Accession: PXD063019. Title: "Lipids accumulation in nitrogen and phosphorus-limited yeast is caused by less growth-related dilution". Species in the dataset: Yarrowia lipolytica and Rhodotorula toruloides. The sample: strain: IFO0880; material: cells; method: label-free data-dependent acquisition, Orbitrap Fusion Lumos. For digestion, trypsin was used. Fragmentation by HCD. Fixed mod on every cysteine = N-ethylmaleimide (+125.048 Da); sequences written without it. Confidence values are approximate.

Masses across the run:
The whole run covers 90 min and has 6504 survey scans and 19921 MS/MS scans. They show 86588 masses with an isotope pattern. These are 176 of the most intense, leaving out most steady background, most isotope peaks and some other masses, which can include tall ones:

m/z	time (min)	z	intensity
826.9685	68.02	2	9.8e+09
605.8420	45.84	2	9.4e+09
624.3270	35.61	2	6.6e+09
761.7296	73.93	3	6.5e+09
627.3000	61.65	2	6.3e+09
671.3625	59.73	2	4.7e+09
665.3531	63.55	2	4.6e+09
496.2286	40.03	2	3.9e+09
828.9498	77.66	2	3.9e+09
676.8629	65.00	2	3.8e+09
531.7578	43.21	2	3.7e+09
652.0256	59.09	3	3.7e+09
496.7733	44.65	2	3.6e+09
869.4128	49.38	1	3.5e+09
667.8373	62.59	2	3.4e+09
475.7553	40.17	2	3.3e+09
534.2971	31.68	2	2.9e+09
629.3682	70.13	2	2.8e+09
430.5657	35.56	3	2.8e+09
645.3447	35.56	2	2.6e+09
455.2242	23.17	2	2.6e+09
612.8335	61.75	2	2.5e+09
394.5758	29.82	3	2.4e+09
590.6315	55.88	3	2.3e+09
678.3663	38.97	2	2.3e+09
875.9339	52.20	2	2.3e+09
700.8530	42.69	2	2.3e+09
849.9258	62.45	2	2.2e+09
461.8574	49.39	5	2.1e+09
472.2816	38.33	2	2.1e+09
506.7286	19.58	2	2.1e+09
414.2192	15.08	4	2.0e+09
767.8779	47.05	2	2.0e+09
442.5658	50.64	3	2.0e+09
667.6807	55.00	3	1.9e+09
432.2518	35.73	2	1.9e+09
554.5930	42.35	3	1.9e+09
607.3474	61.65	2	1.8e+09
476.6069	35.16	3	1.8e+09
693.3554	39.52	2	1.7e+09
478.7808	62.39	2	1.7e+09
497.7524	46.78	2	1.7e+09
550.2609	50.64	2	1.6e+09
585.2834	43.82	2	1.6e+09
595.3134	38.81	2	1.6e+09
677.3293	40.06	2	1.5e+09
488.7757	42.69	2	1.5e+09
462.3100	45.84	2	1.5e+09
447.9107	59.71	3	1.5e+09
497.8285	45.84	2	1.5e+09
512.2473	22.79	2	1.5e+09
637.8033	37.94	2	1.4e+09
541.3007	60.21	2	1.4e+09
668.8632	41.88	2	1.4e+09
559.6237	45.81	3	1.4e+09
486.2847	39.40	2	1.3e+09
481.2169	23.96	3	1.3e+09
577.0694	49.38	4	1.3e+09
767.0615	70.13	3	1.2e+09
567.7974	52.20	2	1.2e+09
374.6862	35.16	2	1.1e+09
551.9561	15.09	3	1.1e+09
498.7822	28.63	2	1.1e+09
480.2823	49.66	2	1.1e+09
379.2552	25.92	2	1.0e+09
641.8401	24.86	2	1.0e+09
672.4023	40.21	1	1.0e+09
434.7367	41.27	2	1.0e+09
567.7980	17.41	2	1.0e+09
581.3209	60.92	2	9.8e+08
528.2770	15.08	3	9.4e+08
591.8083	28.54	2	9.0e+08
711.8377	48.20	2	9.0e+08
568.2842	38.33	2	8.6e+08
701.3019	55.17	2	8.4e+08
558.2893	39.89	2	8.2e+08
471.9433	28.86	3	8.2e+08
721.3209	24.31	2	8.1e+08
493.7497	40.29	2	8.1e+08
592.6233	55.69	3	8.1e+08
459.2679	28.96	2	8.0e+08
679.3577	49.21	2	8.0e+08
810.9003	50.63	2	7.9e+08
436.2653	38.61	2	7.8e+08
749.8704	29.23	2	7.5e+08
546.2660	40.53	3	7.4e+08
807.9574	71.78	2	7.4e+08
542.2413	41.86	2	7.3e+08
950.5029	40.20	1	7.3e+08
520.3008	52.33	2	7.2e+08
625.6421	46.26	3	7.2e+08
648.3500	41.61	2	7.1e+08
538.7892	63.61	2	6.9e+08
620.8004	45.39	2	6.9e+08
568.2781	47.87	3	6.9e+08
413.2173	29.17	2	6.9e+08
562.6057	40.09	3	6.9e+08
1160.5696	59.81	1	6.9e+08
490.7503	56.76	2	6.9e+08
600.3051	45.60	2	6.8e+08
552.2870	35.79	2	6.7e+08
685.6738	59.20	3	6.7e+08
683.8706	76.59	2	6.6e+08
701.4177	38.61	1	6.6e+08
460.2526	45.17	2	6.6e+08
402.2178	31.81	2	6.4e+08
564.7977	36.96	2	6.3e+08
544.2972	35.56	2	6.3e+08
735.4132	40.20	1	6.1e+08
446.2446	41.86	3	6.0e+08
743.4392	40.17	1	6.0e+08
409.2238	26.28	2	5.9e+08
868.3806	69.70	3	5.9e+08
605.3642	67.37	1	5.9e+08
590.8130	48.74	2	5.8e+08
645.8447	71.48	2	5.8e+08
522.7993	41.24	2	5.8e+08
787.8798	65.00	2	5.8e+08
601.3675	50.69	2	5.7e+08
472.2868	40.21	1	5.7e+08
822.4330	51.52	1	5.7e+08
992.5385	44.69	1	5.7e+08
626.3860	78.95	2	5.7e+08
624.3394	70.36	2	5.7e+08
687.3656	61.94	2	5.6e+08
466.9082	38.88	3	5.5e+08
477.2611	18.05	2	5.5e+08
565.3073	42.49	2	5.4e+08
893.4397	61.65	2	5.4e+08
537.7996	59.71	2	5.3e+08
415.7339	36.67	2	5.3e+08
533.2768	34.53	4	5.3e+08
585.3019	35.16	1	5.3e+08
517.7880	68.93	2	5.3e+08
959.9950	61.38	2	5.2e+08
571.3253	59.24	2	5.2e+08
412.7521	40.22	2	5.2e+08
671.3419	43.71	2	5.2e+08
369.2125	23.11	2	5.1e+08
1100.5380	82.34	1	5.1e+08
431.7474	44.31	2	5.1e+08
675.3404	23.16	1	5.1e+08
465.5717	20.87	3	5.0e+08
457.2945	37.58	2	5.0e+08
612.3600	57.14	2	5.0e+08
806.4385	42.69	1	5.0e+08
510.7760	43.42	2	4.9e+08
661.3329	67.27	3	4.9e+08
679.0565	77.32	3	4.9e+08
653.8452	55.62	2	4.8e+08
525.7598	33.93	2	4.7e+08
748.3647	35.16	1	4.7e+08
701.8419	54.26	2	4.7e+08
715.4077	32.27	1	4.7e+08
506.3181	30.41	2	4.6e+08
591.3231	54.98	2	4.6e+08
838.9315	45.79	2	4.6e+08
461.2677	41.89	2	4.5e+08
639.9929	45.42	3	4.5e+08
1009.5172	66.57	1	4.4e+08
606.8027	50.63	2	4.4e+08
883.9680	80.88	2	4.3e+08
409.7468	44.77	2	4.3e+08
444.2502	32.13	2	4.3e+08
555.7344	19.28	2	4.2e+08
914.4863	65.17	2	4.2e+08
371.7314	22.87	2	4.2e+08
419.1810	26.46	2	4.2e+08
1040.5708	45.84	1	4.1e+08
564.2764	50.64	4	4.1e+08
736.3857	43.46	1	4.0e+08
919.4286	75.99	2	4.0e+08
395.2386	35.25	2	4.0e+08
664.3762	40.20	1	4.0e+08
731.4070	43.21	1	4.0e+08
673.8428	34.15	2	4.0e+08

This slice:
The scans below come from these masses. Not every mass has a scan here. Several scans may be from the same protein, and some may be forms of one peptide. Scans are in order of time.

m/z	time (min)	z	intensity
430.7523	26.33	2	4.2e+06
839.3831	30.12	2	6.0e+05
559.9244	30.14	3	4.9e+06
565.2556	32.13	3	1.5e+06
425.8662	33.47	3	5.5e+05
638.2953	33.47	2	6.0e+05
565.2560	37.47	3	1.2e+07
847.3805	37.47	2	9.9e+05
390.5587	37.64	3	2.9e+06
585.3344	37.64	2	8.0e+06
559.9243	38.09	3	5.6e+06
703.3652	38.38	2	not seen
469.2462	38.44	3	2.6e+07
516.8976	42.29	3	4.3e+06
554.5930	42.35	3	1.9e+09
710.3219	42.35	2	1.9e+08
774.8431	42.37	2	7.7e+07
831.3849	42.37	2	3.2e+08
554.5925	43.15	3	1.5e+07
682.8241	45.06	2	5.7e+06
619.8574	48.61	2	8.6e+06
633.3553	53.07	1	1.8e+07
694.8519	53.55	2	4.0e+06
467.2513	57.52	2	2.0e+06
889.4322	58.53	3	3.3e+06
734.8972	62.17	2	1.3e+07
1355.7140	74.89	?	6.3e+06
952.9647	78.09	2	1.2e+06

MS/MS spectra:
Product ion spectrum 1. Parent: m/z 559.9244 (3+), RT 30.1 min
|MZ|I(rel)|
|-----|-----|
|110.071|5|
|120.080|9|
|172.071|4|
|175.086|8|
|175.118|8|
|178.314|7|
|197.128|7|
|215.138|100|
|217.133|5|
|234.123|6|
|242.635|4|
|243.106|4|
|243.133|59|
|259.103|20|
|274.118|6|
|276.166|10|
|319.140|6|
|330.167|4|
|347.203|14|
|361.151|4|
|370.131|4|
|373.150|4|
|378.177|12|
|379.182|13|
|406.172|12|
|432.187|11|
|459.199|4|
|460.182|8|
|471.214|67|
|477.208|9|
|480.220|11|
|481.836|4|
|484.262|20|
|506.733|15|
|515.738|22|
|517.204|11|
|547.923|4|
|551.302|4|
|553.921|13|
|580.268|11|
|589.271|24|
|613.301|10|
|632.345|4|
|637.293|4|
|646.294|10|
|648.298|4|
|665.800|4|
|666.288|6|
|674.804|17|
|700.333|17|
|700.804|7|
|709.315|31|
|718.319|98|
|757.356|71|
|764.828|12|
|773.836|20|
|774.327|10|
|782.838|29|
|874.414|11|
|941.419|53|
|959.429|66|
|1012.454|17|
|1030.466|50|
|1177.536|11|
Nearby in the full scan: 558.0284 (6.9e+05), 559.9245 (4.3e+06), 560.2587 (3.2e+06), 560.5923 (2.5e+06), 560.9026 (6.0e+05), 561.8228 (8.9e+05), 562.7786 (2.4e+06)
Peptide: LESGNFAW[+15.9949]GSEHATR
Confidence in the match: very likely
Source protein: 40S ribosomal protein S8 (RHTO0S_10e04632g, A0A061BDN5)
Annotation:
m/z 175.118: y1+
m/z 276.166: y2+
m/z 347.203: y3+
m/z 484.262: y4+
m/z 242.635: y4++
m/z 613.301: y5+
m/z 700.333: y6+
m/z 757.356: y7+
m/z 379.182: y7++
m/z 959.429: y8+
m/z 480.220: y8++
m/z 1030.466: y9+
m/z 515.738: y9++
m/z 1177.536: y10+
m/z 589.271: y10++
m/z 646.294: y11++
m/z 674.804: y12++
m/z 718.319: y13++
m/z 782.838: y14++
m/z 243.133: b2+
m/z 330.167: b3+
m/z 648.298: b6+
m/z 666.288: b12++
m/z 234.123: y4-NH3++
m/z 941.419: y8-H2O+
m/z 471.214: y8-H2O++
m/z 1012.454: y9-H2O+
m/z 506.733: y9-H2O++
m/z 580.268: y10-H2O++
m/z 637.293: y11-H2O++
m/z 665.800: y12-H2O++
m/z 709.315: y13-H2O++
m/z 773.836: y14-H2O++
m/z 774.327: y14-NH3++
m/z 215.138: a2+
m/z 553.921: precursor-H2O+++
m/z 172.071: int. GN
m/z 259.103: int. SGN
m/z 274.118: int. AW[+15.9949]
m/z 319.140: int. GNF
m/z 406.172: int. SGNF
m/z 110.071: imm H
m/z 120.080: imm F

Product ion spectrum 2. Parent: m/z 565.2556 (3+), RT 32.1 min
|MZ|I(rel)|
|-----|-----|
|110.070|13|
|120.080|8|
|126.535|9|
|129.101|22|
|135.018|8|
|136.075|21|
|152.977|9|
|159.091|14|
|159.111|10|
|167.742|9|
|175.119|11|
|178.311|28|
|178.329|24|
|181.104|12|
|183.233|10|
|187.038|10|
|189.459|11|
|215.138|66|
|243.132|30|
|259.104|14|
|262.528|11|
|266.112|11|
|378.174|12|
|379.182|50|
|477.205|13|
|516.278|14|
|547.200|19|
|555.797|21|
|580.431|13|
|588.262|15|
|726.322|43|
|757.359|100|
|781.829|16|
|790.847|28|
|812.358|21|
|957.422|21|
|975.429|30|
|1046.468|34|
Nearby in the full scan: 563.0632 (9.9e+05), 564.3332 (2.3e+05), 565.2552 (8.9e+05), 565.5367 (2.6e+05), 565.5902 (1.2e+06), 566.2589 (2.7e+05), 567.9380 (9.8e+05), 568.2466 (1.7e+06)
Peptide: LESGNFAW[+31.9898]GSEHATR
Confidence in the match: toss-up
Source protein: 40S ribosomal protein S8 (RHTO0S_10e04632g, A0A061BDN5), if the peptide is right
Annotation:
m/z 175.119: y1+
m/z 757.359: y7+
m/z 379.182: y7++
m/z 975.429: y8+
m/z 1046.468: y9+
m/z 726.322: y13++
m/z 790.847: y14++
m/z 243.132: b2+
m/z 957.422: y8-H2O+
m/z 588.262: y10-H2O++
m/z 781.829: y14-H2O++
m/z 215.138: a2+
m/z 259.104: int. SGN
m/z 110.070: imm H
m/z 120.080: imm F
m/z 159.091: imm W

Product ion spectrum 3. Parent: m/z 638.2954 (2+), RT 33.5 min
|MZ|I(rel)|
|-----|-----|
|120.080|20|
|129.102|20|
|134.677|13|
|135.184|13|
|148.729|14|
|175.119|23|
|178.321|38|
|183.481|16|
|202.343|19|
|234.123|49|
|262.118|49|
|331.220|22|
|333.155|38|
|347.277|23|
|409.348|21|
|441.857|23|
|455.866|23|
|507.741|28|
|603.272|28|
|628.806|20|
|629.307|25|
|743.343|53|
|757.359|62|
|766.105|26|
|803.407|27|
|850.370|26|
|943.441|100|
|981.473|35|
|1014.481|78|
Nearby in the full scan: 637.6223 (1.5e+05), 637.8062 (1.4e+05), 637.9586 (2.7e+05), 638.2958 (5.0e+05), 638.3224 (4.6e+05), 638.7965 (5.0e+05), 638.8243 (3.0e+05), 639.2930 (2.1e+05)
Peptide: NFAWGSEHATR
Confidence in the match: very likely
Source protein: 40S ribosomal protein S8 (RHTO0S_10e04632g, A0A061BDN5)
Annotation:
m/z 175.119: y1+
m/z 757.359: y7+
m/z 943.441: y8+
m/z 1014.481: y9+
m/z 507.741: y9++
m/z 262.118: b2+
m/z 333.155: b3+
m/z 234.123: a2+
m/z 120.080: imm F

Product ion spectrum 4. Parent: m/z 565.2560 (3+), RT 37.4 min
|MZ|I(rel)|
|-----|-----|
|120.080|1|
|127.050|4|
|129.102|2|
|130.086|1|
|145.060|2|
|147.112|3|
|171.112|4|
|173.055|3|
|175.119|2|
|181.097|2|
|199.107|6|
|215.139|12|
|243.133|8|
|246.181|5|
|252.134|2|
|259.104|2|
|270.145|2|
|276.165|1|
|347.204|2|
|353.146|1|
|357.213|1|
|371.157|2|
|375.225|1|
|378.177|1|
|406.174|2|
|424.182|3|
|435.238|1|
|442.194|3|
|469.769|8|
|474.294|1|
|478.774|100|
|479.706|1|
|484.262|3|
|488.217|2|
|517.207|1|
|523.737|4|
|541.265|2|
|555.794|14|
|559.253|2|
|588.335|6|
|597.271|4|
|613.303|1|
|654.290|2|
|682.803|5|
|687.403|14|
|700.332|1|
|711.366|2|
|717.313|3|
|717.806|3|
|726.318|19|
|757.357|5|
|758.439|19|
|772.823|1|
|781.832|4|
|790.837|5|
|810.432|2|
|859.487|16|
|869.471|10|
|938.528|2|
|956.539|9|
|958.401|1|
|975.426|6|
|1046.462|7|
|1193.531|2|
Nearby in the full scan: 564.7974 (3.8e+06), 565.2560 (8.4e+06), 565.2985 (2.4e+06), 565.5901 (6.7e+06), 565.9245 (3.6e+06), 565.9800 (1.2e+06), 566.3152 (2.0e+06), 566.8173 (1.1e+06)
Against scan 1, the neutral mass is about 15.99 Da heavier. Shared peaks include that scan's b2+, y1+, y2+, y3+, y4+, y5+, y6+ and y7+. Moved by the same mass, divided by the ion's charge: scan 1's y8+ to 975.426, y8++ to 488.217, y9+ to 1046.462, y9++ to 523.737, y10+ to 1193.531.
Peptide: LESGNFAW[+31.9898]GSEHATR
Confidence in the match: very likely
Source protein: 40S ribosomal protein S8 (RHTO0S_10e04632g, A0A061BDN5)
Annotation:
m/z 175.119: y1+
m/z 276.165: y2+
m/z 347.204: y3+
m/z 484.262: y4+
m/z 613.303: y5+
m/z 700.332: y6+
m/z 757.357: y7+
m/z 975.426: y8+
m/z 488.217: y8++
m/z 1046.462: y9+
m/z 523.737: y9++
m/z 1193.531: y10+
m/z 597.271: y10++
m/z 654.290: y11++
m/z 682.803: y12++
m/z 726.318: y13++
m/z 790.837: y14++
m/z 243.133: b2+
m/z 958.401: y8-NH3+
m/z 479.706: y8-NH3++
m/z 717.313: y13-H2O++
m/z 717.806: y13-NH3++
m/z 781.832: y14-H2O++
m/z 215.139: a2+
m/z 559.253: precursor-H2O+++
m/z 259.104: int. SGN
m/z 406.174: int. SGNF
m/z 120.080: imm F

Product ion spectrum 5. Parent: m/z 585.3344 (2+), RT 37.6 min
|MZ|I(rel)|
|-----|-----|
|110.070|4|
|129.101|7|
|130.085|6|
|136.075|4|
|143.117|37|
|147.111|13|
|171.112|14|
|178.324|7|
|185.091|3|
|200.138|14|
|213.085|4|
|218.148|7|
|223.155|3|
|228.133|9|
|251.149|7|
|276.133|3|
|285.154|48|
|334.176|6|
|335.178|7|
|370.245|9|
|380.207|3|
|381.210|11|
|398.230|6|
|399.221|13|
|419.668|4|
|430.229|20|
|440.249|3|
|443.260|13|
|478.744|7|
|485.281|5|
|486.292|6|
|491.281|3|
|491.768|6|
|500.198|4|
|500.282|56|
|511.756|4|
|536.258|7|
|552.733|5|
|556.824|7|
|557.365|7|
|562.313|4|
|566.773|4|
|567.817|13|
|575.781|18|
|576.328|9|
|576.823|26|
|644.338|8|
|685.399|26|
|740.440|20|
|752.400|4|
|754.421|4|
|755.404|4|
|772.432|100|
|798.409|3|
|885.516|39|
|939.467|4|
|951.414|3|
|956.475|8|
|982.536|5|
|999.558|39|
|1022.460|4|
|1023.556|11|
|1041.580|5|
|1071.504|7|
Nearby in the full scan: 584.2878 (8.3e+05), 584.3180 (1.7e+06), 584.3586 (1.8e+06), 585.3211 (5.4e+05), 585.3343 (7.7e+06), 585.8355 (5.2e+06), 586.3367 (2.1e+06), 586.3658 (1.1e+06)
Peptide: GLNLSVRPGEK
Confidence in the match: near certain
Source protein: ABC transporter (AAT19DRAFT_14111, A0A2T0AAR4)
Annotation:
m/z 147.111: y1+
m/z 430.229: y4+
m/z 685.399: y6+
m/z 772.432: y7+
m/z 885.516: y8+
m/z 443.260: y8++
m/z 999.558: y9+
m/z 500.282: y9++
m/z 556.824: y10++
m/z 171.112: b2+
m/z 285.154: b3+
m/z 740.440: b7+
m/z 1023.556: b10+
m/z 129.101: y1-H2O+
m/z 130.085: y1-NH3+
m/z 754.421: y7-H2O+
m/z 755.404: y7-NH3+
m/z 982.536: y9-NH3+
m/z 491.281: y9-H2O++
m/z 491.768: y9-NH3++
m/z 381.210: b4-NH3+
m/z 143.117: a2+
m/z 576.328: precursor-H2O++
m/z 576.823: precursor-NH3++
m/z 200.138: int. LN-CO
m/z 228.133: int. LN

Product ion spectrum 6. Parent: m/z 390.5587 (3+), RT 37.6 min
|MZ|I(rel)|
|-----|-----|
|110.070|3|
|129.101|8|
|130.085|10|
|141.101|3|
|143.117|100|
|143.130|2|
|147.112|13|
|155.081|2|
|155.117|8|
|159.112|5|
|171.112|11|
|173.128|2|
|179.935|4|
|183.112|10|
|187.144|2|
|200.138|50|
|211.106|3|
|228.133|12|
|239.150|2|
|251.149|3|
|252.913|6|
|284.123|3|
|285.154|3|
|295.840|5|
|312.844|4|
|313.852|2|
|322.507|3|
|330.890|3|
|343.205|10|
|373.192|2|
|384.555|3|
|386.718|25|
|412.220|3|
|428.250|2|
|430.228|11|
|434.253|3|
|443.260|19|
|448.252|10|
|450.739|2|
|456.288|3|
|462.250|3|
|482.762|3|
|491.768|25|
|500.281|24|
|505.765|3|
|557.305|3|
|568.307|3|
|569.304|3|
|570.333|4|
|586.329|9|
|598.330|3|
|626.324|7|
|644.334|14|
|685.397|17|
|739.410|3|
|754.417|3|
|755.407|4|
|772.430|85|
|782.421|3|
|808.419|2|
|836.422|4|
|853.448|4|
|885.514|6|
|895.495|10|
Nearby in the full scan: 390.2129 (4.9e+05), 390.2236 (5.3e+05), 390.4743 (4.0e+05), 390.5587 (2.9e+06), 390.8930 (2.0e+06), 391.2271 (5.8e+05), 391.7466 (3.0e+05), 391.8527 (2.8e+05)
The same neutral mass as scan 5, at another charge and at about the same time. Recurring here: that scan's b3+, y1+, y4+, y6+, y7+, y8+, y8++ and y9++.
Peptide: GLNLSVRPGEK
Confidence in the match: near certain
Source protein: ABC transporter (AAT19DRAFT_14111, A0A2T0AAR4)
Annotation:
m/z 147.112: y1+
m/z 430.228: y4+
m/z 586.329: y5+
m/z 685.397: y6+
m/z 343.205: y6++
m/z 772.430: y7+
m/z 386.718: y7++
m/z 885.514: y8+
m/z 443.260: y8++
m/z 295.840: y8+++
m/z 500.281: y9++
m/z 171.112: b2+
m/z 285.154: b3+
m/z 129.101: y1-H2O+
m/z 130.085: y1-NH3+
m/z 412.220: y4-H2O+
m/z 569.304: y5-NH3+
m/z 754.417: y7-H2O+
m/z 755.407: y7-NH3+
m/z 434.253: y8-H2O++
m/z 491.768: y9-NH3++
m/z 143.117: a2+
m/z 384.555: precursor-H2O+++
m/z 155.081: int. PG
m/z 200.138: int. LN-CO
m/z 228.133: int. LN
m/z 284.123: int. PGE
m/z 428.250: int. LNLS
m/z 456.288: int. LSVR

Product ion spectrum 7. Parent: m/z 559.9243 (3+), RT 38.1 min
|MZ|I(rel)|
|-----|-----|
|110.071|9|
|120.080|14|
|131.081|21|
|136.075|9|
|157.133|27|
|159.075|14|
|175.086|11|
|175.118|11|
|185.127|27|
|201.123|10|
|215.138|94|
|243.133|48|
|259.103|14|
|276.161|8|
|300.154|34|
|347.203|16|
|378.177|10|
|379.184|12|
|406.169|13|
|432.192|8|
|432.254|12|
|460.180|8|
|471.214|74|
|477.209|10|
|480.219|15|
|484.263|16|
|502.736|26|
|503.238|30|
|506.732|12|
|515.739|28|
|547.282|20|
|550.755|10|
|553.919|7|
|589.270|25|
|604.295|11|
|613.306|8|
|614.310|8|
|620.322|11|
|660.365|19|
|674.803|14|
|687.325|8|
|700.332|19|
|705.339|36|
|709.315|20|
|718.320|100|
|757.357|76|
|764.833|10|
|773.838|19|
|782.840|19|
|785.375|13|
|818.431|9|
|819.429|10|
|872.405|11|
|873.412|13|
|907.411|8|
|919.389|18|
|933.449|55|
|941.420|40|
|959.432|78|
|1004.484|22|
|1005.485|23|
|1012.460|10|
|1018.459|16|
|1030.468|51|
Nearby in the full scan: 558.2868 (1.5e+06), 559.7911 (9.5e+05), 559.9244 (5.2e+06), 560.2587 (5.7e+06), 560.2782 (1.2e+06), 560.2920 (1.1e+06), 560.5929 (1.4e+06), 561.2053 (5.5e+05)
Same precursor as scan 1, but 8 min later. Shared peaks include scan 1's y8+, y8++, y9+, y9++, y10++, y12++, y13++ and y14++.
Peptide: LESGNFAW[+15.9949]GSEHATR
Confidence in the match: very likely
Source protein: 40S ribosomal protein S8 (RHTO0S_10e04632g, A0A061BDN5)
Annotation:
m/z 175.118: y1+
m/z 276.161: y2+
m/z 347.203: y3+
m/z 484.263: y4+
m/z 613.306: y5+
m/z 700.332: y6+
m/z 757.357: y7+
m/z 379.184: y7++
m/z 959.432: y8+
m/z 480.219: y8++
m/z 1030.468: y9+
m/z 515.739: y9++
m/z 589.270: y10++
m/z 674.803: y12++
m/z 718.320: y13++
m/z 782.840: y14++
m/z 243.133: b2+
m/z 941.420: y8-H2O+
m/z 471.214: y8-H2O++
m/z 1012.460: y9-H2O+
m/z 506.732: y9-H2O++
m/z 709.315: y13-H2O++
m/z 773.838: y14-H2O++
m/z 215.138: a2+
m/z 553.919: precursor-H2O+++
m/z 259.103: int. SGN
m/z 406.169: int. SGNF
m/z 110.071: imm H
m/z 120.080: imm F

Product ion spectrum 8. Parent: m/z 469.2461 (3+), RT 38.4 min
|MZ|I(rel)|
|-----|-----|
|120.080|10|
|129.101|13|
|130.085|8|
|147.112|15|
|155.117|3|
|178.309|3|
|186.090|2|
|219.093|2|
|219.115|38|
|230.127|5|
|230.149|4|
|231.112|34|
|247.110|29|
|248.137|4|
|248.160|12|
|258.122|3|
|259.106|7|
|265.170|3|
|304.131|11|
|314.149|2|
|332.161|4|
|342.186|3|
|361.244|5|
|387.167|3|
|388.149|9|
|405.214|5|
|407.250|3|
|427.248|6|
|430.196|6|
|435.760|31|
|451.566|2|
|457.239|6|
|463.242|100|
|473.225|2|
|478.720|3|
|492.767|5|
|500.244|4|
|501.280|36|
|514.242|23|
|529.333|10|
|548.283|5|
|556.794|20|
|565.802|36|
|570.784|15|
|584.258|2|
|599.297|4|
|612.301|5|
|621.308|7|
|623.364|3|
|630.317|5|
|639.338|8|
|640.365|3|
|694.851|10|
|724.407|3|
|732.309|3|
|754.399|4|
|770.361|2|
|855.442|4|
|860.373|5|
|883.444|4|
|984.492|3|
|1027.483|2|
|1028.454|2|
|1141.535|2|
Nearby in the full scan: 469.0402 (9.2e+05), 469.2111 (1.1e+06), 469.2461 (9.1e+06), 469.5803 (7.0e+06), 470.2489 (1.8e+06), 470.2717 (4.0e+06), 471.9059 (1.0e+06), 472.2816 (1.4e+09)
Peptide: QFEMGRQPALTK
Confidence in the match: near certain
Source protein: 40S ribosomal protein S8 (RHTO0S_10e04632g, A0A061BDN5)
Annotation:
m/z 147.112: y1+
m/z 248.160: y2+
m/z 361.244: y3+
m/z 529.333: y5+
m/z 265.170: y5++
m/z 407.250: y7++
m/z 435.760: y8++
m/z 501.280: y9++
m/z 565.802: y10++
m/z 639.338: y11++
m/z 630.317: b11++
m/z 129.101: y1-H2O+
m/z 130.085: y1-NH3+
m/z 230.149: y2-H2O+
m/z 640.365: y6-NH3+
m/z 427.248: y8-NH3++
m/z 492.767: y9-NH3++
m/z 556.794: y10-H2O++
m/z 258.122: b2-H2O+
m/z 259.106: b2-NH3+
m/z 387.167: b3-H2O+
m/z 388.149: b3-NH3+
m/z 732.309: b6-NH3+
m/z 860.373: b7-NH3+
m/z 430.196: b7-H2O++
m/z 478.720: b8-H2O++
m/z 1027.483: b9-H2O+
m/z 1028.454: b9-NH3+
m/z 514.242: b9-H2O++
m/z 1141.535: b10-NH3+
m/z 570.784: b10-H2O++
m/z 621.308: b11-H2O++
m/z 248.137: a2+
m/z 463.242: precursor-H2O+++
m/z 342.186: int. GRQ
m/z 473.225: int. MGRQ
m/z 120.080: imm F

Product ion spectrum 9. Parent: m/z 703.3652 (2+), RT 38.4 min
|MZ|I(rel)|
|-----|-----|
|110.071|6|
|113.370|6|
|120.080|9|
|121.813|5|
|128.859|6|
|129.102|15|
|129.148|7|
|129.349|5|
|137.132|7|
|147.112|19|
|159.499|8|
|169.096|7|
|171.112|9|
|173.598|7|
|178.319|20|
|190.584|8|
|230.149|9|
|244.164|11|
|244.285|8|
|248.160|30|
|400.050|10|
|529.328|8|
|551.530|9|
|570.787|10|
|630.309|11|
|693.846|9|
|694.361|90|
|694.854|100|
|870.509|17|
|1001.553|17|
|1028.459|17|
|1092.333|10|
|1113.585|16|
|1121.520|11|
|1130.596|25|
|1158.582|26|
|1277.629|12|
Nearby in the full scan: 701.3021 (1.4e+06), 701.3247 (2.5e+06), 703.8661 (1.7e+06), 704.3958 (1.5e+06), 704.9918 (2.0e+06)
Same neutral mass as scan 8, at another charge and at about the same time. Recurring here: that scan's b11++, y1+, y2+ and y5+.
Peptide: QFEMGRQPALTK
Confidence in the match: near certain
Source protein: 40S ribosomal protein S8 (RHTO0S_10e04632g, A0A061BDN5)
Annotation:
m/z 147.112: y1+
m/z 248.160: y2+
m/z 529.328: y5+
m/z 870.509: y8+
m/z 1001.553: y9+
m/z 1130.596: y10+
m/z 1158.582: b10+
m/z 630.309: b11++
m/z 129.102: y1-H2O+
m/z 230.149: y2-H2O+
m/z 1113.585: y10-NH3+
m/z 1028.459: b9-NH3+
m/z 570.787: b10-H2O++
m/z 694.361: precursor-H2O++
m/z 694.854: precursor-NH3++
m/z 169.096: int. PA
m/z 120.080: imm F

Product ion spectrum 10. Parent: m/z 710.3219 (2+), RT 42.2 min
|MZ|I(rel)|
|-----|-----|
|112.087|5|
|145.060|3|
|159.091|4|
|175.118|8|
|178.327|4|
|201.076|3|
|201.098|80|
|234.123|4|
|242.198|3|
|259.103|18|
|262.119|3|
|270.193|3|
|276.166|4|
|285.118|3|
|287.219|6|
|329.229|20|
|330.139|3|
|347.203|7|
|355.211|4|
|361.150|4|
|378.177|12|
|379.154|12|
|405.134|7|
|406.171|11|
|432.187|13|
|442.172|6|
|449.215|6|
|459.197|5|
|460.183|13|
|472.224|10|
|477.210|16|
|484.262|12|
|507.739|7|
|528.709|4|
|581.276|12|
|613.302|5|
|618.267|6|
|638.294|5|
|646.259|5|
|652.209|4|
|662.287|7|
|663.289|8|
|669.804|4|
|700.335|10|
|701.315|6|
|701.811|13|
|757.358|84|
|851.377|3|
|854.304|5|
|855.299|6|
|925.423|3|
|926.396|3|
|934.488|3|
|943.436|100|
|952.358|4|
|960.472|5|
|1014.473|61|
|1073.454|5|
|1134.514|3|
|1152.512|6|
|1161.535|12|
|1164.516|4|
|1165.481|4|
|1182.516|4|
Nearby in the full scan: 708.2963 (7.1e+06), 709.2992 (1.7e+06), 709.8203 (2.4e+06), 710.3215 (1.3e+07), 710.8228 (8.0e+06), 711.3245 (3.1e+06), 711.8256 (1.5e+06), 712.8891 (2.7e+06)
Against scan 3, the neutral mass is about 144.05 Da heavier. Shared peaks include that scan's y1+, y7+, y8+, y9+ and y9++. Shifted by that mass: that scan's b2+ to 406.171 (b4+ here), b3+ to 477.210 (b5+ here).
Peptide: SGNFAWGSEHATR
Confidence in the match: near certain
Source protein: 40S ribosomal protein S8 (RHTO0S_10e04632g, A0A061BDN5)
Annotation:
m/z 175.118: y1+
m/z 276.166: y2+
m/z 347.203: y3+
m/z 484.262: y4+
m/z 613.302: y5+
m/z 700.335: y6+
m/z 757.358: y7+
m/z 943.436: y8+
m/z 472.224: y8++
m/z 1014.473: y9+
m/z 507.739: y9++
m/z 1161.535: y10+
m/z 581.276: y10++
m/z 638.294: y11++
m/z 145.060: b2+
m/z 259.103: b3+
m/z 406.171: b4+
m/z 477.210: b5+
m/z 663.289: b6+
m/z 925.423: y8-H2O+
m/z 459.197: b5-H2O+
m/z 460.183: b5-NH3+
m/z 646.259: b6-NH3+
m/z 528.709: b10-NH3++
m/z 378.177: a4+
m/z 449.215: a5+
m/z 701.315: precursor-H2O++
m/z 701.811: precursor-NH3++
m/z 234.123: int. NF-CO
m/z 262.119: int. NF
m/z 112.087: imm R-NH3
m/z 159.091: imm W

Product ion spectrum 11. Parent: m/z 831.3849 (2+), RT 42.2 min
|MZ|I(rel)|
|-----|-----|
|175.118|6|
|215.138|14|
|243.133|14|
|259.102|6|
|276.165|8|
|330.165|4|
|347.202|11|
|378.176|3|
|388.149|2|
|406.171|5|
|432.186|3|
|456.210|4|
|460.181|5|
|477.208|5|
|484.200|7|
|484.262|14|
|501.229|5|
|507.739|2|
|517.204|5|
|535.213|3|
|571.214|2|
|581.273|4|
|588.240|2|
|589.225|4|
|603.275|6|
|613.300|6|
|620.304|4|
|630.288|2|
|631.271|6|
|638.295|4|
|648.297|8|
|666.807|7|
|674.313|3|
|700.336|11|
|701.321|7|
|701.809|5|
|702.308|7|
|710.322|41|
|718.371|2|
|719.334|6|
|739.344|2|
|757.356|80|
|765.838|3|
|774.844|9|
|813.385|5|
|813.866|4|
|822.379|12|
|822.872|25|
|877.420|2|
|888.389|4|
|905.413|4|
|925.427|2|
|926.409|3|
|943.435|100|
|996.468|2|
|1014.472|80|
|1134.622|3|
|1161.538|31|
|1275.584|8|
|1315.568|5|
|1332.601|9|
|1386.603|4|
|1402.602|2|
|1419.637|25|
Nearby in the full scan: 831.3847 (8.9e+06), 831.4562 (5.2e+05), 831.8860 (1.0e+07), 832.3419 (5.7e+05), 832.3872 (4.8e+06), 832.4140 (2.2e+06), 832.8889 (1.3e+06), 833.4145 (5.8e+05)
Against scan 7, this peptide measures about 16.00 Da lighter. The peaks in common include scan 7's b2+, y1+, y2+, y3+, y4+, y5+, y6+ and y7+. Shifted by that mass, divided by the ion's charge: that scan's y8+ to 943.435, y9+ to 1014.472, y9++ to 507.739, y10++ to 581.273, y12++ to 666.807.
Peptide: LESGNFAWGSEHATR
Confidence in the match: near certain
Source protein: 40S ribosomal protein S8 (RHTO0S_10e04632g, A0A061BDN5)
Annotation:
m/z 175.118: y1+
m/z 276.165: y2+
m/z 347.202: y3+
m/z 484.262: y4+
m/z 613.300: y5+
m/z 700.336: y6+
m/z 757.356: y7+
m/z 943.435: y8+
m/z 1014.472: y9+
m/z 507.739: y9++
m/z 1161.538: y10+
m/z 581.273: y10++
m/z 1275.584: y11+
m/z 638.295: y11++
m/z 1332.601: y12+
m/z 666.807: y12++
m/z 1419.637: y13+
m/z 710.322: y13++
m/z 774.844: y14++
m/z 243.133: b2+
m/z 330.165: b3+
m/z 501.229: b5+
m/z 648.297: b6+
m/z 719.334: b7+
m/z 905.413: b8+
m/z 1315.568: b12+
m/z 1386.603: b13+
m/z 739.344: y7-H2O+
m/z 925.427: y8-H2O+
m/z 926.409: y8-NH3+
m/z 996.468: y9-H2O+
m/z 1402.602: y13-NH3+
m/z 701.809: y13-NH3++
m/z 765.838: y14-H2O++
m/z 484.200: b5-NH3+
m/z 630.288: b6-H2O+
m/z 631.271: b6-NH3+
m/z 701.321: b7-H2O+
m/z 702.308: b7-NH3+
m/z 888.389: b8-NH3+
m/z 215.138: a2+
m/z 620.304: a6+
m/z 877.420: a8+
m/z 822.379: precursor-H2O++
m/z 822.872: precursor-NH3++
m/z 259.102: int. SGN
m/z 406.171: int. SGNF
m/z 460.181: int. WGSE

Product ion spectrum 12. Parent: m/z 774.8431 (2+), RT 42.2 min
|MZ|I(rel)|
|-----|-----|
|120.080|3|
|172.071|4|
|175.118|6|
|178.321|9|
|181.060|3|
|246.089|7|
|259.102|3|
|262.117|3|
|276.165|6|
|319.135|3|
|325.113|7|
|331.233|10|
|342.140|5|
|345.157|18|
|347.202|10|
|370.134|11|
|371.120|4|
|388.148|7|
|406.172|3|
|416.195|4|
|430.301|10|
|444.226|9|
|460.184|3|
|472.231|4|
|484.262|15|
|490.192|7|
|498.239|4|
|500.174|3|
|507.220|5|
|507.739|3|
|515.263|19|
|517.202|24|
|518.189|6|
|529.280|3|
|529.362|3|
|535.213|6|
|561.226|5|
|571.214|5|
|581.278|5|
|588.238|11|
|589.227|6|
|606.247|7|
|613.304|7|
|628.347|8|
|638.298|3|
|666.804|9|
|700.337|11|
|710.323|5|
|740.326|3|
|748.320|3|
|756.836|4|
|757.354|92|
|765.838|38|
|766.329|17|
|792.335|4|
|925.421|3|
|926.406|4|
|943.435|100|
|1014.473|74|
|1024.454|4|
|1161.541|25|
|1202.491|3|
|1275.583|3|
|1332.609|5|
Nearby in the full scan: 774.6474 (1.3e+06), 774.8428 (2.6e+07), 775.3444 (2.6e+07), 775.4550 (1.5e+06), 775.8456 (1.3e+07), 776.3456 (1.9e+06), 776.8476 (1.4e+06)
Against scan 11, the neutral mass is about 113.08 Da lighter. The two peak together, so the shorter may have broken off the longer in the ion source. Shared peaks include scan 11's y9++, y10+, y10++, y11+, y11++, y12+, y12++ and y13++. Shifted by that mass: that scan's b5+ to 388.148 (b4+ here), b6+ to 535.213 (b5+ here), b7+ to 606.247 (b6+ here), b8+ to 792.335 (b7+ here), b12+ to 1202.491 (b11+ here).
Peptide: ESGNFAWGSEHATR
Confidence in the match: near certain
Source protein: 40S ribosomal protein S8 (RHTO0S_10e04632g, A0A061BDN5)
Annotation:
m/z 175.118: y1+
m/z 276.165: y2+
m/z 347.202: y3+
m/z 484.262: y4+
m/z 613.304: y5+
m/z 700.337: y6+
m/z 757.354: y7+
m/z 943.435: y8+
m/z 1014.473: y9+
m/z 507.739: y9++
m/z 1161.541: y10+
m/z 581.278: y10++
m/z 1275.583: y11+
m/z 638.298: y11++
m/z 1332.609: y12+
m/z 666.804: y12++
m/z 710.323: y13++
m/z 388.148: b4+
m/z 535.213: b5+
m/z 606.247: b6+
m/z 792.335: b7+
m/z 1202.491: b11+
m/z 740.326: y7-NH3+
m/z 925.421: y8-H2O+
m/z 926.406: y8-NH3+
m/z 370.134: b4-H2O+
m/z 371.120: b4-NH3+
m/z 517.202: b5-H2O+
m/z 518.189: b5-NH3+
m/z 588.238: b6-H2O+
m/z 589.227: b6-NH3+
m/z 507.220: a5+
m/z 765.838: precursor-H2O++
m/z 766.329: precursor-NH3++
m/z 172.071: int. GN
m/z 259.102: int. SGN
m/z 262.117: int. NF
m/z 406.172: int. SGNF
m/z 460.184: int. WGSE
m/z 120.080: imm F

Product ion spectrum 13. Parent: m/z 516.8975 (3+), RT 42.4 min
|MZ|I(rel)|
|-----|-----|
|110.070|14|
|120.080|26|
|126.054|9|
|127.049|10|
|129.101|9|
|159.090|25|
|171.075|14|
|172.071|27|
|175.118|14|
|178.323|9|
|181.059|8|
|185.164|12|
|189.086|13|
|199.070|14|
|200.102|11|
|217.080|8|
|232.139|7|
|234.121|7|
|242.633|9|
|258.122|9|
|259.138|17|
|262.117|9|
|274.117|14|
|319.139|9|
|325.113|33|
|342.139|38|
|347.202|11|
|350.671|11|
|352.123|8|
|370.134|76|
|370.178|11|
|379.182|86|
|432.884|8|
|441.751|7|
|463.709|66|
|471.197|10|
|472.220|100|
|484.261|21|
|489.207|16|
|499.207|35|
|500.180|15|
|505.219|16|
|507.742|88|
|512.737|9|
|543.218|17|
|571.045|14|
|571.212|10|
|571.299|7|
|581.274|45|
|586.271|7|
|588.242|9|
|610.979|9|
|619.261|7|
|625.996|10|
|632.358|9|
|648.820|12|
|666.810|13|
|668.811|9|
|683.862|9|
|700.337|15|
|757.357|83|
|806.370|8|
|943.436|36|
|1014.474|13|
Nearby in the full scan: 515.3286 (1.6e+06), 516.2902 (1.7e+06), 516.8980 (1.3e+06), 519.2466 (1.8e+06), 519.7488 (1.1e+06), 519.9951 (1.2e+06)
The same neutral mass as scan 12, at another charge and at about the same time. Recurring here: scan 12's y4+, y6+, y7+, y8+, y9+, y9++, y10++ and y12++.
Peptide: ESGNFAWGSEHATR
Confidence in the match: near certain
Source protein: 40S ribosomal protein S8 (RHTO0S_10e04632g, A0A061BDN5)
Annotation:
m/z 175.118: y1+
m/z 347.202: y3+
m/z 484.261: y4+
m/z 242.633: y4++
m/z 700.337: y6+
m/z 350.671: y6++
m/z 757.357: y7+
m/z 379.182: y7++
m/z 943.436: y8+
m/z 472.220: y8++
m/z 1014.474: y9+
m/z 507.742: y9++
m/z 581.274: y10++
m/z 666.810: y12++
m/z 217.080: b2+
m/z 259.138: y2-NH3+
m/z 234.121: y4-NH3++
m/z 370.178: y7-H2O++
m/z 463.709: y8-NH3++
m/z 199.070: b2-H2O+
m/z 370.134: b4-H2O+
m/z 588.242: b6-H2O+
m/z 189.086: a2+
m/z 172.071: int. GN
m/z 258.122: int. AW
m/z 262.117: int. NF
m/z 319.139: int. GNF
m/z 110.070: imm H
m/z 120.080: imm F
m/z 159.090: imm W

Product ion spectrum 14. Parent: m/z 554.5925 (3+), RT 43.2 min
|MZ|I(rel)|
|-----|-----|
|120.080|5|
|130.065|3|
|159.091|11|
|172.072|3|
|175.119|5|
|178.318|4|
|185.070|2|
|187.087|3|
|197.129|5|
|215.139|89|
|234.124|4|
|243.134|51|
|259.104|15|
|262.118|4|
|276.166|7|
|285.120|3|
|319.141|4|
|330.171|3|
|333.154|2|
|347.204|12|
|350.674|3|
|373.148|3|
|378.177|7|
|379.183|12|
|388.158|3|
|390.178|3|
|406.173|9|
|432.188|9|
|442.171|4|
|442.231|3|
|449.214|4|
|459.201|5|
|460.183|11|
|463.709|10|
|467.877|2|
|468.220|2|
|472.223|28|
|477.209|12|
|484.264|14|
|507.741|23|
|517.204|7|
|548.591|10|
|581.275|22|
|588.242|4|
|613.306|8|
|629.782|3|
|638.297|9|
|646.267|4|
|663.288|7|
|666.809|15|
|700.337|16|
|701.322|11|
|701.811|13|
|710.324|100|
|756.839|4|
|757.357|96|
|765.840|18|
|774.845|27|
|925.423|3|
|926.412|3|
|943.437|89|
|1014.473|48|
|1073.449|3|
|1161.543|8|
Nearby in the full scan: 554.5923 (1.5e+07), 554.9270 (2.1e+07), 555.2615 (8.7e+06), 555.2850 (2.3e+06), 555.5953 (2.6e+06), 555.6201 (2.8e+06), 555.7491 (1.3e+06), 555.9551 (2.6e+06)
Same neutral mass as scan 11, at another charge. The peaks in common include that scan's y9+, y9++, y10+, y10++, y11++, y12++, y13++ and y14++.
Peptide: LESGNFAWGSEHATR
Confidence in the match: near certain
Source protein: 40S ribosomal protein S8 (RHTO0S_10e04632g, A0A061BDN5)
Annotation:
m/z 175.119: y1+
m/z 276.166: y2+
m/z 347.204: y3+
m/z 484.264: y4+
m/z 613.306: y5+
m/z 700.337: y6+
m/z 350.674: y6++
m/z 757.357: y7+
m/z 379.183: y7++
m/z 943.437: y8+
m/z 472.223: y8++
m/z 1014.473: y9+
m/z 507.741: y9++
m/z 1161.543: y10+
m/z 581.275: y10++
m/z 638.297: y11++
m/z 666.809: y12++
m/z 710.324: y13++
m/z 774.845: y14++
m/z 243.134: b2+
m/z 234.124: y4-NH3++
m/z 925.423: y8-H2O+
m/z 926.412: y8-NH3+
m/z 463.709: y8-NH3++
m/z 629.782: y11-NH3++
m/z 701.811: y13-NH3++
m/z 765.840: y14-H2O++
m/z 701.322: b7-H2O+
m/z 215.139: a2+
m/z 548.591: precursor-H2O+++
m/z 172.072: int. GN
m/z 259.104: int. SGN
m/z 262.118: int. NF
m/z 319.141: int. GNF
m/z 333.154: int. NFA
m/z 390.178: int. GNFA
m/z 406.173: int. SGNF
m/z 460.183: int. WGSE
m/z 120.080: imm F
m/z 159.091: imm W

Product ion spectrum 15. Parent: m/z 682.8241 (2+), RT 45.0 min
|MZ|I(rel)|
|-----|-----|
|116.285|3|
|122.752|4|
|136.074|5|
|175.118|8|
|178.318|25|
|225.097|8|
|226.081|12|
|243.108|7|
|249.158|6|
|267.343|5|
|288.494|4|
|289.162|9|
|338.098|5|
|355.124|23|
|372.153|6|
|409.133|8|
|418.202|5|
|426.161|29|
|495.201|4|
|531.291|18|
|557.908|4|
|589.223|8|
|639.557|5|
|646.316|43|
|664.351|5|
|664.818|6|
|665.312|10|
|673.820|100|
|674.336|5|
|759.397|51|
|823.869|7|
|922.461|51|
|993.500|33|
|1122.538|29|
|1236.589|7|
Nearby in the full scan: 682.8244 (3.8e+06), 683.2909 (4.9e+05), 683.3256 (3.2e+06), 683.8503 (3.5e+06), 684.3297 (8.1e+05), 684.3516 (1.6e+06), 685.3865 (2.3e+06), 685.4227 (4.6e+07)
Peptide: QNEAYIDLENR
Confidence in the match: near certain
Source protein: ABC transporter (AAT19DRAFT_14111, A0A2T0AAR4)
Annotation:
m/z 175.118: y1+
m/z 289.162: y2+
m/z 418.202: y3+
m/z 531.291: y4+
m/z 646.316: y5+
m/z 759.397: y6+
m/z 922.461: y7+
m/z 993.500: y8+
m/z 1122.538: y9+
m/z 1236.589: y10+
m/z 243.108: b2+
m/z 372.153: b3+
m/z 225.097: b2-H2O+
m/z 226.081: b2-NH3+
m/z 355.124: b3-NH3+
m/z 426.161: b4-NH3+
m/z 589.223: b5-NH3+
m/z 673.820: precursor-H2O++
m/z 136.074: imm Y

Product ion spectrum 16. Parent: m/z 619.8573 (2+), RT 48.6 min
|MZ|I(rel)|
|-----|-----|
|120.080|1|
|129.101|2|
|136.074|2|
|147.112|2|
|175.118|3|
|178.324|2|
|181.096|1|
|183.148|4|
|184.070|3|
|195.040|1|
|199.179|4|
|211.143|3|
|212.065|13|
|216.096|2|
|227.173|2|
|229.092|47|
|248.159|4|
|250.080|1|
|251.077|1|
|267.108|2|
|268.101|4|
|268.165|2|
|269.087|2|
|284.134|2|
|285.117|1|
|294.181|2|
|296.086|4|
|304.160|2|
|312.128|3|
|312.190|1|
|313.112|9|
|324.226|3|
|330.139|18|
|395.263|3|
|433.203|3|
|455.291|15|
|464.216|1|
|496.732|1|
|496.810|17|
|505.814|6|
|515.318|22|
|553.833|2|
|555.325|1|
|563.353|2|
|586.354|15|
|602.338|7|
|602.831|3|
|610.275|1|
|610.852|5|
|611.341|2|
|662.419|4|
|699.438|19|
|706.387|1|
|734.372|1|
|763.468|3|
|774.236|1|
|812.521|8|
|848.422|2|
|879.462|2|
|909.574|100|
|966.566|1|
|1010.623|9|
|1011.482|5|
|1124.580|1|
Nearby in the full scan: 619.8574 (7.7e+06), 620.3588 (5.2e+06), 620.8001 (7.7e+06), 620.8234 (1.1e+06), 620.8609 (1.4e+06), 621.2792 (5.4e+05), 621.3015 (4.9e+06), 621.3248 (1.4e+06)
Peptide: NNTPILAPAVTK
Confidence in the match: near certain
Source protein: BY PROTMAP: gi|342319288|gb|EGU11237.1| Proteophosphoglycan ppg4 [Rhodotorula glutinis ATCC 204091] (FGENESH: predicted gene_1.782, A0A0K3CCM6)
Annotation:
m/z 147.112: y1+
m/z 248.159: y2+
m/z 515.318: y5+
m/z 586.354: y6+
m/z 699.438: y7+
m/z 812.521: y8+
m/z 909.574: y9+
m/z 455.291: y9++
m/z 1010.623: y10+
m/z 505.814: y10++
m/z 229.092: b2+
m/z 330.139: b3+
m/z 129.101: y1-H2O+
m/z 496.810: y10-H2O++
m/z 553.833: y11-H2O++
m/z 212.065: b2-NH3+
m/z 312.128: b3-H2O+
m/z 313.112: b3-NH3+
m/z 706.387: b7-H2O+
m/z 610.852: precursor-H2O++
m/z 611.341: precursor-NH3++
m/z 183.148: int. PI-CO
m/z 199.179: int. IL-CO
m/z 211.143: int. PI
m/z 216.096: int. NT
m/z 227.173: int. IL
m/z 268.165: int. PAV
m/z 294.181: int. TPI-H2O
m/z 312.190: int. TPI
m/z 324.226: int. PIL
m/z 395.263: int. PILA
m/z 563.353: int. PILAPA

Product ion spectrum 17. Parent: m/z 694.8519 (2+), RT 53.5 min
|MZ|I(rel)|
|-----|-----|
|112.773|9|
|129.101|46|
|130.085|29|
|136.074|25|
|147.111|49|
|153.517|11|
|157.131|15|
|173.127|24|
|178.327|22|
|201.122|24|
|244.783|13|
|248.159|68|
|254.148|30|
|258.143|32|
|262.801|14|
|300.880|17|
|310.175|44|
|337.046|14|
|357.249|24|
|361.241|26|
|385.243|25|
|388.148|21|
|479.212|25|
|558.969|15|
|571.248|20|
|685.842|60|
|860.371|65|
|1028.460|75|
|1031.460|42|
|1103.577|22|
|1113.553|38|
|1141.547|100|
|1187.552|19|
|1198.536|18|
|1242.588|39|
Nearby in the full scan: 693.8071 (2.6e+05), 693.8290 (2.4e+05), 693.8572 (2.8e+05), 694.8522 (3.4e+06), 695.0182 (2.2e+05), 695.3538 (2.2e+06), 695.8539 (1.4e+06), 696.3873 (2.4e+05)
Compared with scan 9, the neutral mass is about 17.03 Da lighter. Recurring here: that scan's y1+ and y2+. Shifted by that mass: that scan's b10+ to 1141.547.
Peptide: [-17.0265]-QFEMGRQPALTK
Confidence in the match: near certain
Source protein: 40S ribosomal protein S8 (RHTO0S_10e04632g, A0A061BDN5)
Annotation:
m/z 147.111: y1+
m/z 248.159: y2+
m/z 361.241: y3+
m/z 388.148: b3+
m/z 860.371: b7+
m/z 479.212: b8++
m/z 1028.460: b9+
m/z 1141.547: b10+
m/z 1242.588: b11+
m/z 129.101: y1-H2O+
m/z 130.085: y1-NH3+
m/z 1113.553: y10-NH3+
m/z 685.842: precursor-H2O++

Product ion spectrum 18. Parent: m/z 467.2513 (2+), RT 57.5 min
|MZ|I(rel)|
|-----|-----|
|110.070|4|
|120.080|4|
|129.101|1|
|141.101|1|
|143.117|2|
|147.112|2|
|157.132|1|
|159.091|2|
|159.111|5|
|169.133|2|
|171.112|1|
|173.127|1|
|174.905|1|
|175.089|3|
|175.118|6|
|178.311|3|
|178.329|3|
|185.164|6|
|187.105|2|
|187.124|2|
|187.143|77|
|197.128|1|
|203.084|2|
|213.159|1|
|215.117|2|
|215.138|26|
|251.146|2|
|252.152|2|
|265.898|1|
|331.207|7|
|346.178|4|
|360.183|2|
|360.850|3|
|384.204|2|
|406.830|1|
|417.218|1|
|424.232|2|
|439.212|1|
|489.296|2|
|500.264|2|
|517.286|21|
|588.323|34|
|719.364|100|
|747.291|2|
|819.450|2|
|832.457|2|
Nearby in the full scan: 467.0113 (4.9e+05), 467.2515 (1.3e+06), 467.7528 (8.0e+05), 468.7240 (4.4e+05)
Peptide: TLMAWGVR
Confidence in the match: near certain
Source protein: Ubiquitin-like modifier-activating enzyme ATG7 (FGENESH: predicted gene_18.118, A0A0K3CW82)
Annotation:
m/z 175.118: y1+
m/z 331.207: y3+
m/z 517.286: y4+
m/z 588.323: y5+
m/z 719.364: y6+
m/z 360.183: y6++
m/z 832.457: y7+
m/z 215.138: b2+
m/z 346.178: b3+
m/z 417.218: b4+
m/z 500.264: y4-NH3+
m/z 197.128: b2-H2O+
m/z 187.143: a2+
m/z 175.089: int. MA-CO
m/z 203.084: int. MA
m/z 159.091: imm W

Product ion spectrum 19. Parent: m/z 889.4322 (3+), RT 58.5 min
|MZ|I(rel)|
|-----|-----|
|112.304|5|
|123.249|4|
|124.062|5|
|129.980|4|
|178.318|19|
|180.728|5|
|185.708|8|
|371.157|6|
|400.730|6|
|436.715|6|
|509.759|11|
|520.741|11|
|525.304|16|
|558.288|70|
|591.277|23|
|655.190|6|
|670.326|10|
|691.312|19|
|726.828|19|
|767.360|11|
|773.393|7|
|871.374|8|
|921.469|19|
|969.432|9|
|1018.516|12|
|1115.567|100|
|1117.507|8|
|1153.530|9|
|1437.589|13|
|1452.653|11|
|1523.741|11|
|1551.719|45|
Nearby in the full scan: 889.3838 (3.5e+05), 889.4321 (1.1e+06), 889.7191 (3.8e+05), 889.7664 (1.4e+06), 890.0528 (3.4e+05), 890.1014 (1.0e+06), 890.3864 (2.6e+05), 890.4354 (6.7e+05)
Peptide: ARDAGAQPSDALCAVPPPPSDPSPPK
Confidence in the match: very likely
Source protein: RHTO0S07e04918g1_1 (RHTO0S_07e04918g, A0A061AYW8)
Annotation:
m/z 525.304: y5+
m/z 921.469: y9+
m/z 1018.516: y10+
m/z 509.759: y10++
m/z 1115.567: y11+
m/z 558.288: y11++
m/z 670.326: b7+
m/z 969.432: b10+
m/z 520.741: b11++
m/z 691.312: b13++
m/z 1452.653: b14+
m/z 726.828: b14++
m/z 1551.719: b15+
m/z 767.360: b15-H2O++
m/z 371.157: int. PSDA
m/z 591.277: int. PPPPSD

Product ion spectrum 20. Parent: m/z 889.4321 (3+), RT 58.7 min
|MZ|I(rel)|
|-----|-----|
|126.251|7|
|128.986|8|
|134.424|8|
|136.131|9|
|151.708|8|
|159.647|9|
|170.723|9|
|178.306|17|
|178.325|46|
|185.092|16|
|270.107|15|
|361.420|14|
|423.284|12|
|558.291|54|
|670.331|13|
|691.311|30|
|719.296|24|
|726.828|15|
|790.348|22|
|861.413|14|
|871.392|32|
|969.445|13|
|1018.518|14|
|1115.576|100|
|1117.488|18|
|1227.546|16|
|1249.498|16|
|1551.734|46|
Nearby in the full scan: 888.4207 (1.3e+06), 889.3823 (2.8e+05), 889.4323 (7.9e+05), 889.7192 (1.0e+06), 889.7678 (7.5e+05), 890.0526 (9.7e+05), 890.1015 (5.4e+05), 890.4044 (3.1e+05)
The same precursor as scan 19 and at about the same time. The peaks in common include scan 19's b7+, b10+, b13++, b14++, b15+, y10+, y11+ and y11++.
Peptide: ARDAGAQPSDALCAVPPPPSDPSPPK
Confidence in the match: toss-up
Source protein: RHTO0S07e04918g1_1 (RHTO0S_07e04918g, A0A061AYW8), if the peptide is right
Annotation:
m/z 1018.518: y10+
m/z 1115.576: y11+
m/z 558.291: y11++
m/z 670.331: b7+
m/z 969.445: b10+
m/z 691.311: b13++
m/z 726.828: b14++
m/z 1551.734: b15+
m/z 185.092: int. PS

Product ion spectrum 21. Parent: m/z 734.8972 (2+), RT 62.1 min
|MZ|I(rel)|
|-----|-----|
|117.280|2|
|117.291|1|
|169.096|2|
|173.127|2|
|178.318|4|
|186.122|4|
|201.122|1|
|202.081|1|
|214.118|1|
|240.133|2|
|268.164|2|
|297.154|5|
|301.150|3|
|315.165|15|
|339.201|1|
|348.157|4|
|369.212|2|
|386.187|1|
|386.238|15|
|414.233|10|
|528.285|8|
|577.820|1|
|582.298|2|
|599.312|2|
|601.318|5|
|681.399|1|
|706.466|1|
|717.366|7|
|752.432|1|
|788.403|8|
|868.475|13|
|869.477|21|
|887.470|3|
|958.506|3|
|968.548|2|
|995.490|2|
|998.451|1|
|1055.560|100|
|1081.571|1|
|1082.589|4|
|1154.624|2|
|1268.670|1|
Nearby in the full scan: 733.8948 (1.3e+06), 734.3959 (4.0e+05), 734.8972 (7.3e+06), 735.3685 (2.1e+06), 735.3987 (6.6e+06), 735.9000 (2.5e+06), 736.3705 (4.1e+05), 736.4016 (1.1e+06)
Peptide: LSNVPAVAPWATSR
Confidence in the match: near certain
Source protein: RHTO0S06e05336g1_1 (RHTO0S_06e05336g, A0A061B248)
Annotation:
m/z 717.366: y6+
m/z 788.403: y7+
m/z 887.470: y8+
m/z 958.506: y9+
m/z 1055.560: y10+
m/z 528.285: y10++
m/z 1154.624: y11+
m/z 577.820: y11++
m/z 1268.670: y12+
m/z 201.122: b2+
m/z 315.165: b3+
m/z 414.233: b4+
m/z 681.399: b7+
m/z 752.432: b8+
m/z 386.187: y7-NH3++
m/z 297.154: b3-H2O+
m/z 173.127: a2+
m/z 386.238: a4+
m/z 169.096: int. PA
m/z 186.122: int. NV-CO
m/z 202.081: int. SN
m/z 214.118: int. NV
m/z 268.164: int. VPA
m/z 301.150: int. SNV
m/z 339.201: int. PAVA

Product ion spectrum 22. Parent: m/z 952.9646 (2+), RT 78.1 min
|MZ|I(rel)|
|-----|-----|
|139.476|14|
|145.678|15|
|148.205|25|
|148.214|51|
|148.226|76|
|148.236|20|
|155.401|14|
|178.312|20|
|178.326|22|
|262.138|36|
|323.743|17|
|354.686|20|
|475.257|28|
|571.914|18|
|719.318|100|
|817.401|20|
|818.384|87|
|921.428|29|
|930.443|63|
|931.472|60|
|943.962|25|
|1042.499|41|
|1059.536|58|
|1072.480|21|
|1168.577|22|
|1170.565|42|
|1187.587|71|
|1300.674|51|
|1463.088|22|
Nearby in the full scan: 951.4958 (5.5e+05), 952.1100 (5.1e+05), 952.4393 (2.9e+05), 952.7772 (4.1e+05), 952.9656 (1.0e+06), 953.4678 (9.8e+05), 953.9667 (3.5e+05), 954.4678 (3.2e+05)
Peptide: no peptide assigned

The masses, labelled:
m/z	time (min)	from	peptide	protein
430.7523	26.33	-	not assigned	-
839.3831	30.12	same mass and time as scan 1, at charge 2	LESGNFAW[+15.9949]GSEHATR	40S ribosomal protein S8 (A0A061BDN5)
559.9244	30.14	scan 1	LESGNFAW[+15.9949]GSEHATR	40S ribosomal protein S8 (A0A061BDN5)
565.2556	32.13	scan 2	LESGNFAW[+31.9898]GSEHATR (only a guess)	40S ribosomal protein S8 (A0A061BDN5), if the peptide is right
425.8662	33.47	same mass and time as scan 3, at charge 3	NFAWGSEHATR	40S ribosomal protein S8 (A0A061BDN5)
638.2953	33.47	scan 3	NFAWGSEHATR	40S ribosomal protein S8 (A0A061BDN5)
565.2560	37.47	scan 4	LESGNFAW[+31.9898]GSEHATR	40S ribosomal protein S8 (A0A061BDN5)
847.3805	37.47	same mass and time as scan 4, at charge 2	LESGNFAW[+31.9898]GSEHATR	40S ribosomal protein S8 (A0A061BDN5)
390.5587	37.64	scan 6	GLNLSVRPGEK	ABC transporter (A0A2T0AAR4)
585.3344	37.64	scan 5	GLNLSVRPGEK	ABC transporter (A0A2T0AAR4)
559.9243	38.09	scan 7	LESGNFAW[+15.9949]GSEHATR	40S ribosomal protein S8 (A0A061BDN5)
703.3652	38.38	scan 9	QFEMGRQPALTK	40S ribosomal protein S8 (A0A061BDN5)
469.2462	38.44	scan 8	QFEMGRQPALTK	40S ribosomal protein S8 (A0A061BDN5)
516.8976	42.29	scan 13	ESGNFAWGSEHATR	40S ribosomal protein S8 (A0A061BDN5)
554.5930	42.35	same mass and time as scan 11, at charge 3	LESGNFAWGSEHATR	40S ribosomal protein S8 (A0A061BDN5)
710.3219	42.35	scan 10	SGNFAWGSEHATR	40S ribosomal protein S8 (A0A061BDN5)
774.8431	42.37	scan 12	ESGNFAWGSEHATR	40S ribosomal protein S8 (A0A061BDN5)
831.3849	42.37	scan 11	LESGNFAWGSEHATR	40S ribosomal protein S8 (A0A061BDN5)
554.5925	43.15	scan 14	LESGNFAWGSEHATR	40S ribosomal protein S8 (A0A061BDN5)
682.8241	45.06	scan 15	QNEAYIDLENR	ABC transporter (A0A2T0AAR4)
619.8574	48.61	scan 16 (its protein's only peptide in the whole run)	NNTPILAPAVTK	BY PROTMAP: gi|342319288|gb|EGU11237.1| Proteophosphoglycan ppg4 [Rhodotorula glutinis ATCC 204091] (A0A0K3CCM6) (rests on one peptide)
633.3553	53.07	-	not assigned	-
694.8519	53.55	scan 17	[-17.0265]-QFEMGRQPALTK	40S ribosomal protein S8 (A0A061BDN5)
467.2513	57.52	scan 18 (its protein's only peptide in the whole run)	TLMAWGVR	Ubiquitin-like modifier-activating enzyme ATG7 (A0A0K3CW82) (rests on one peptide)
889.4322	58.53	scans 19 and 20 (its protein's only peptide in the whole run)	ARDAGAQPSDALCAVPPPPSDPSPPK	RHTO0S07e04918g1_1 (A0A061AYW8) (rests on one peptide)
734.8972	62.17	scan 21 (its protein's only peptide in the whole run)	LSNVPAVAPWATSR	RHTO0S06e05336g1_1 (A0A061B248) (rests on one peptide)
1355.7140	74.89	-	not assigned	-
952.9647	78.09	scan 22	not assigned	-

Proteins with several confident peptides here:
- Scans 1, 3, 4, 7, 8, 9, 10, 11, 12, 13, 14 and 17: 5 peptides of 40S ribosomal protein S8 (RHTO0S_10e04632g, A0A061BDN5). These scans cover residues 26-37 and 60-74 of its 212 residues. Scan 2 may belong here too.
- Scans 5, 6 and 15: 2 peptides of ABC transporter (AAT19DRAFT_14111, A0A2T0AAR4). These scans cover residues 1089-1099 and 1225-1235 of its 1480 residues.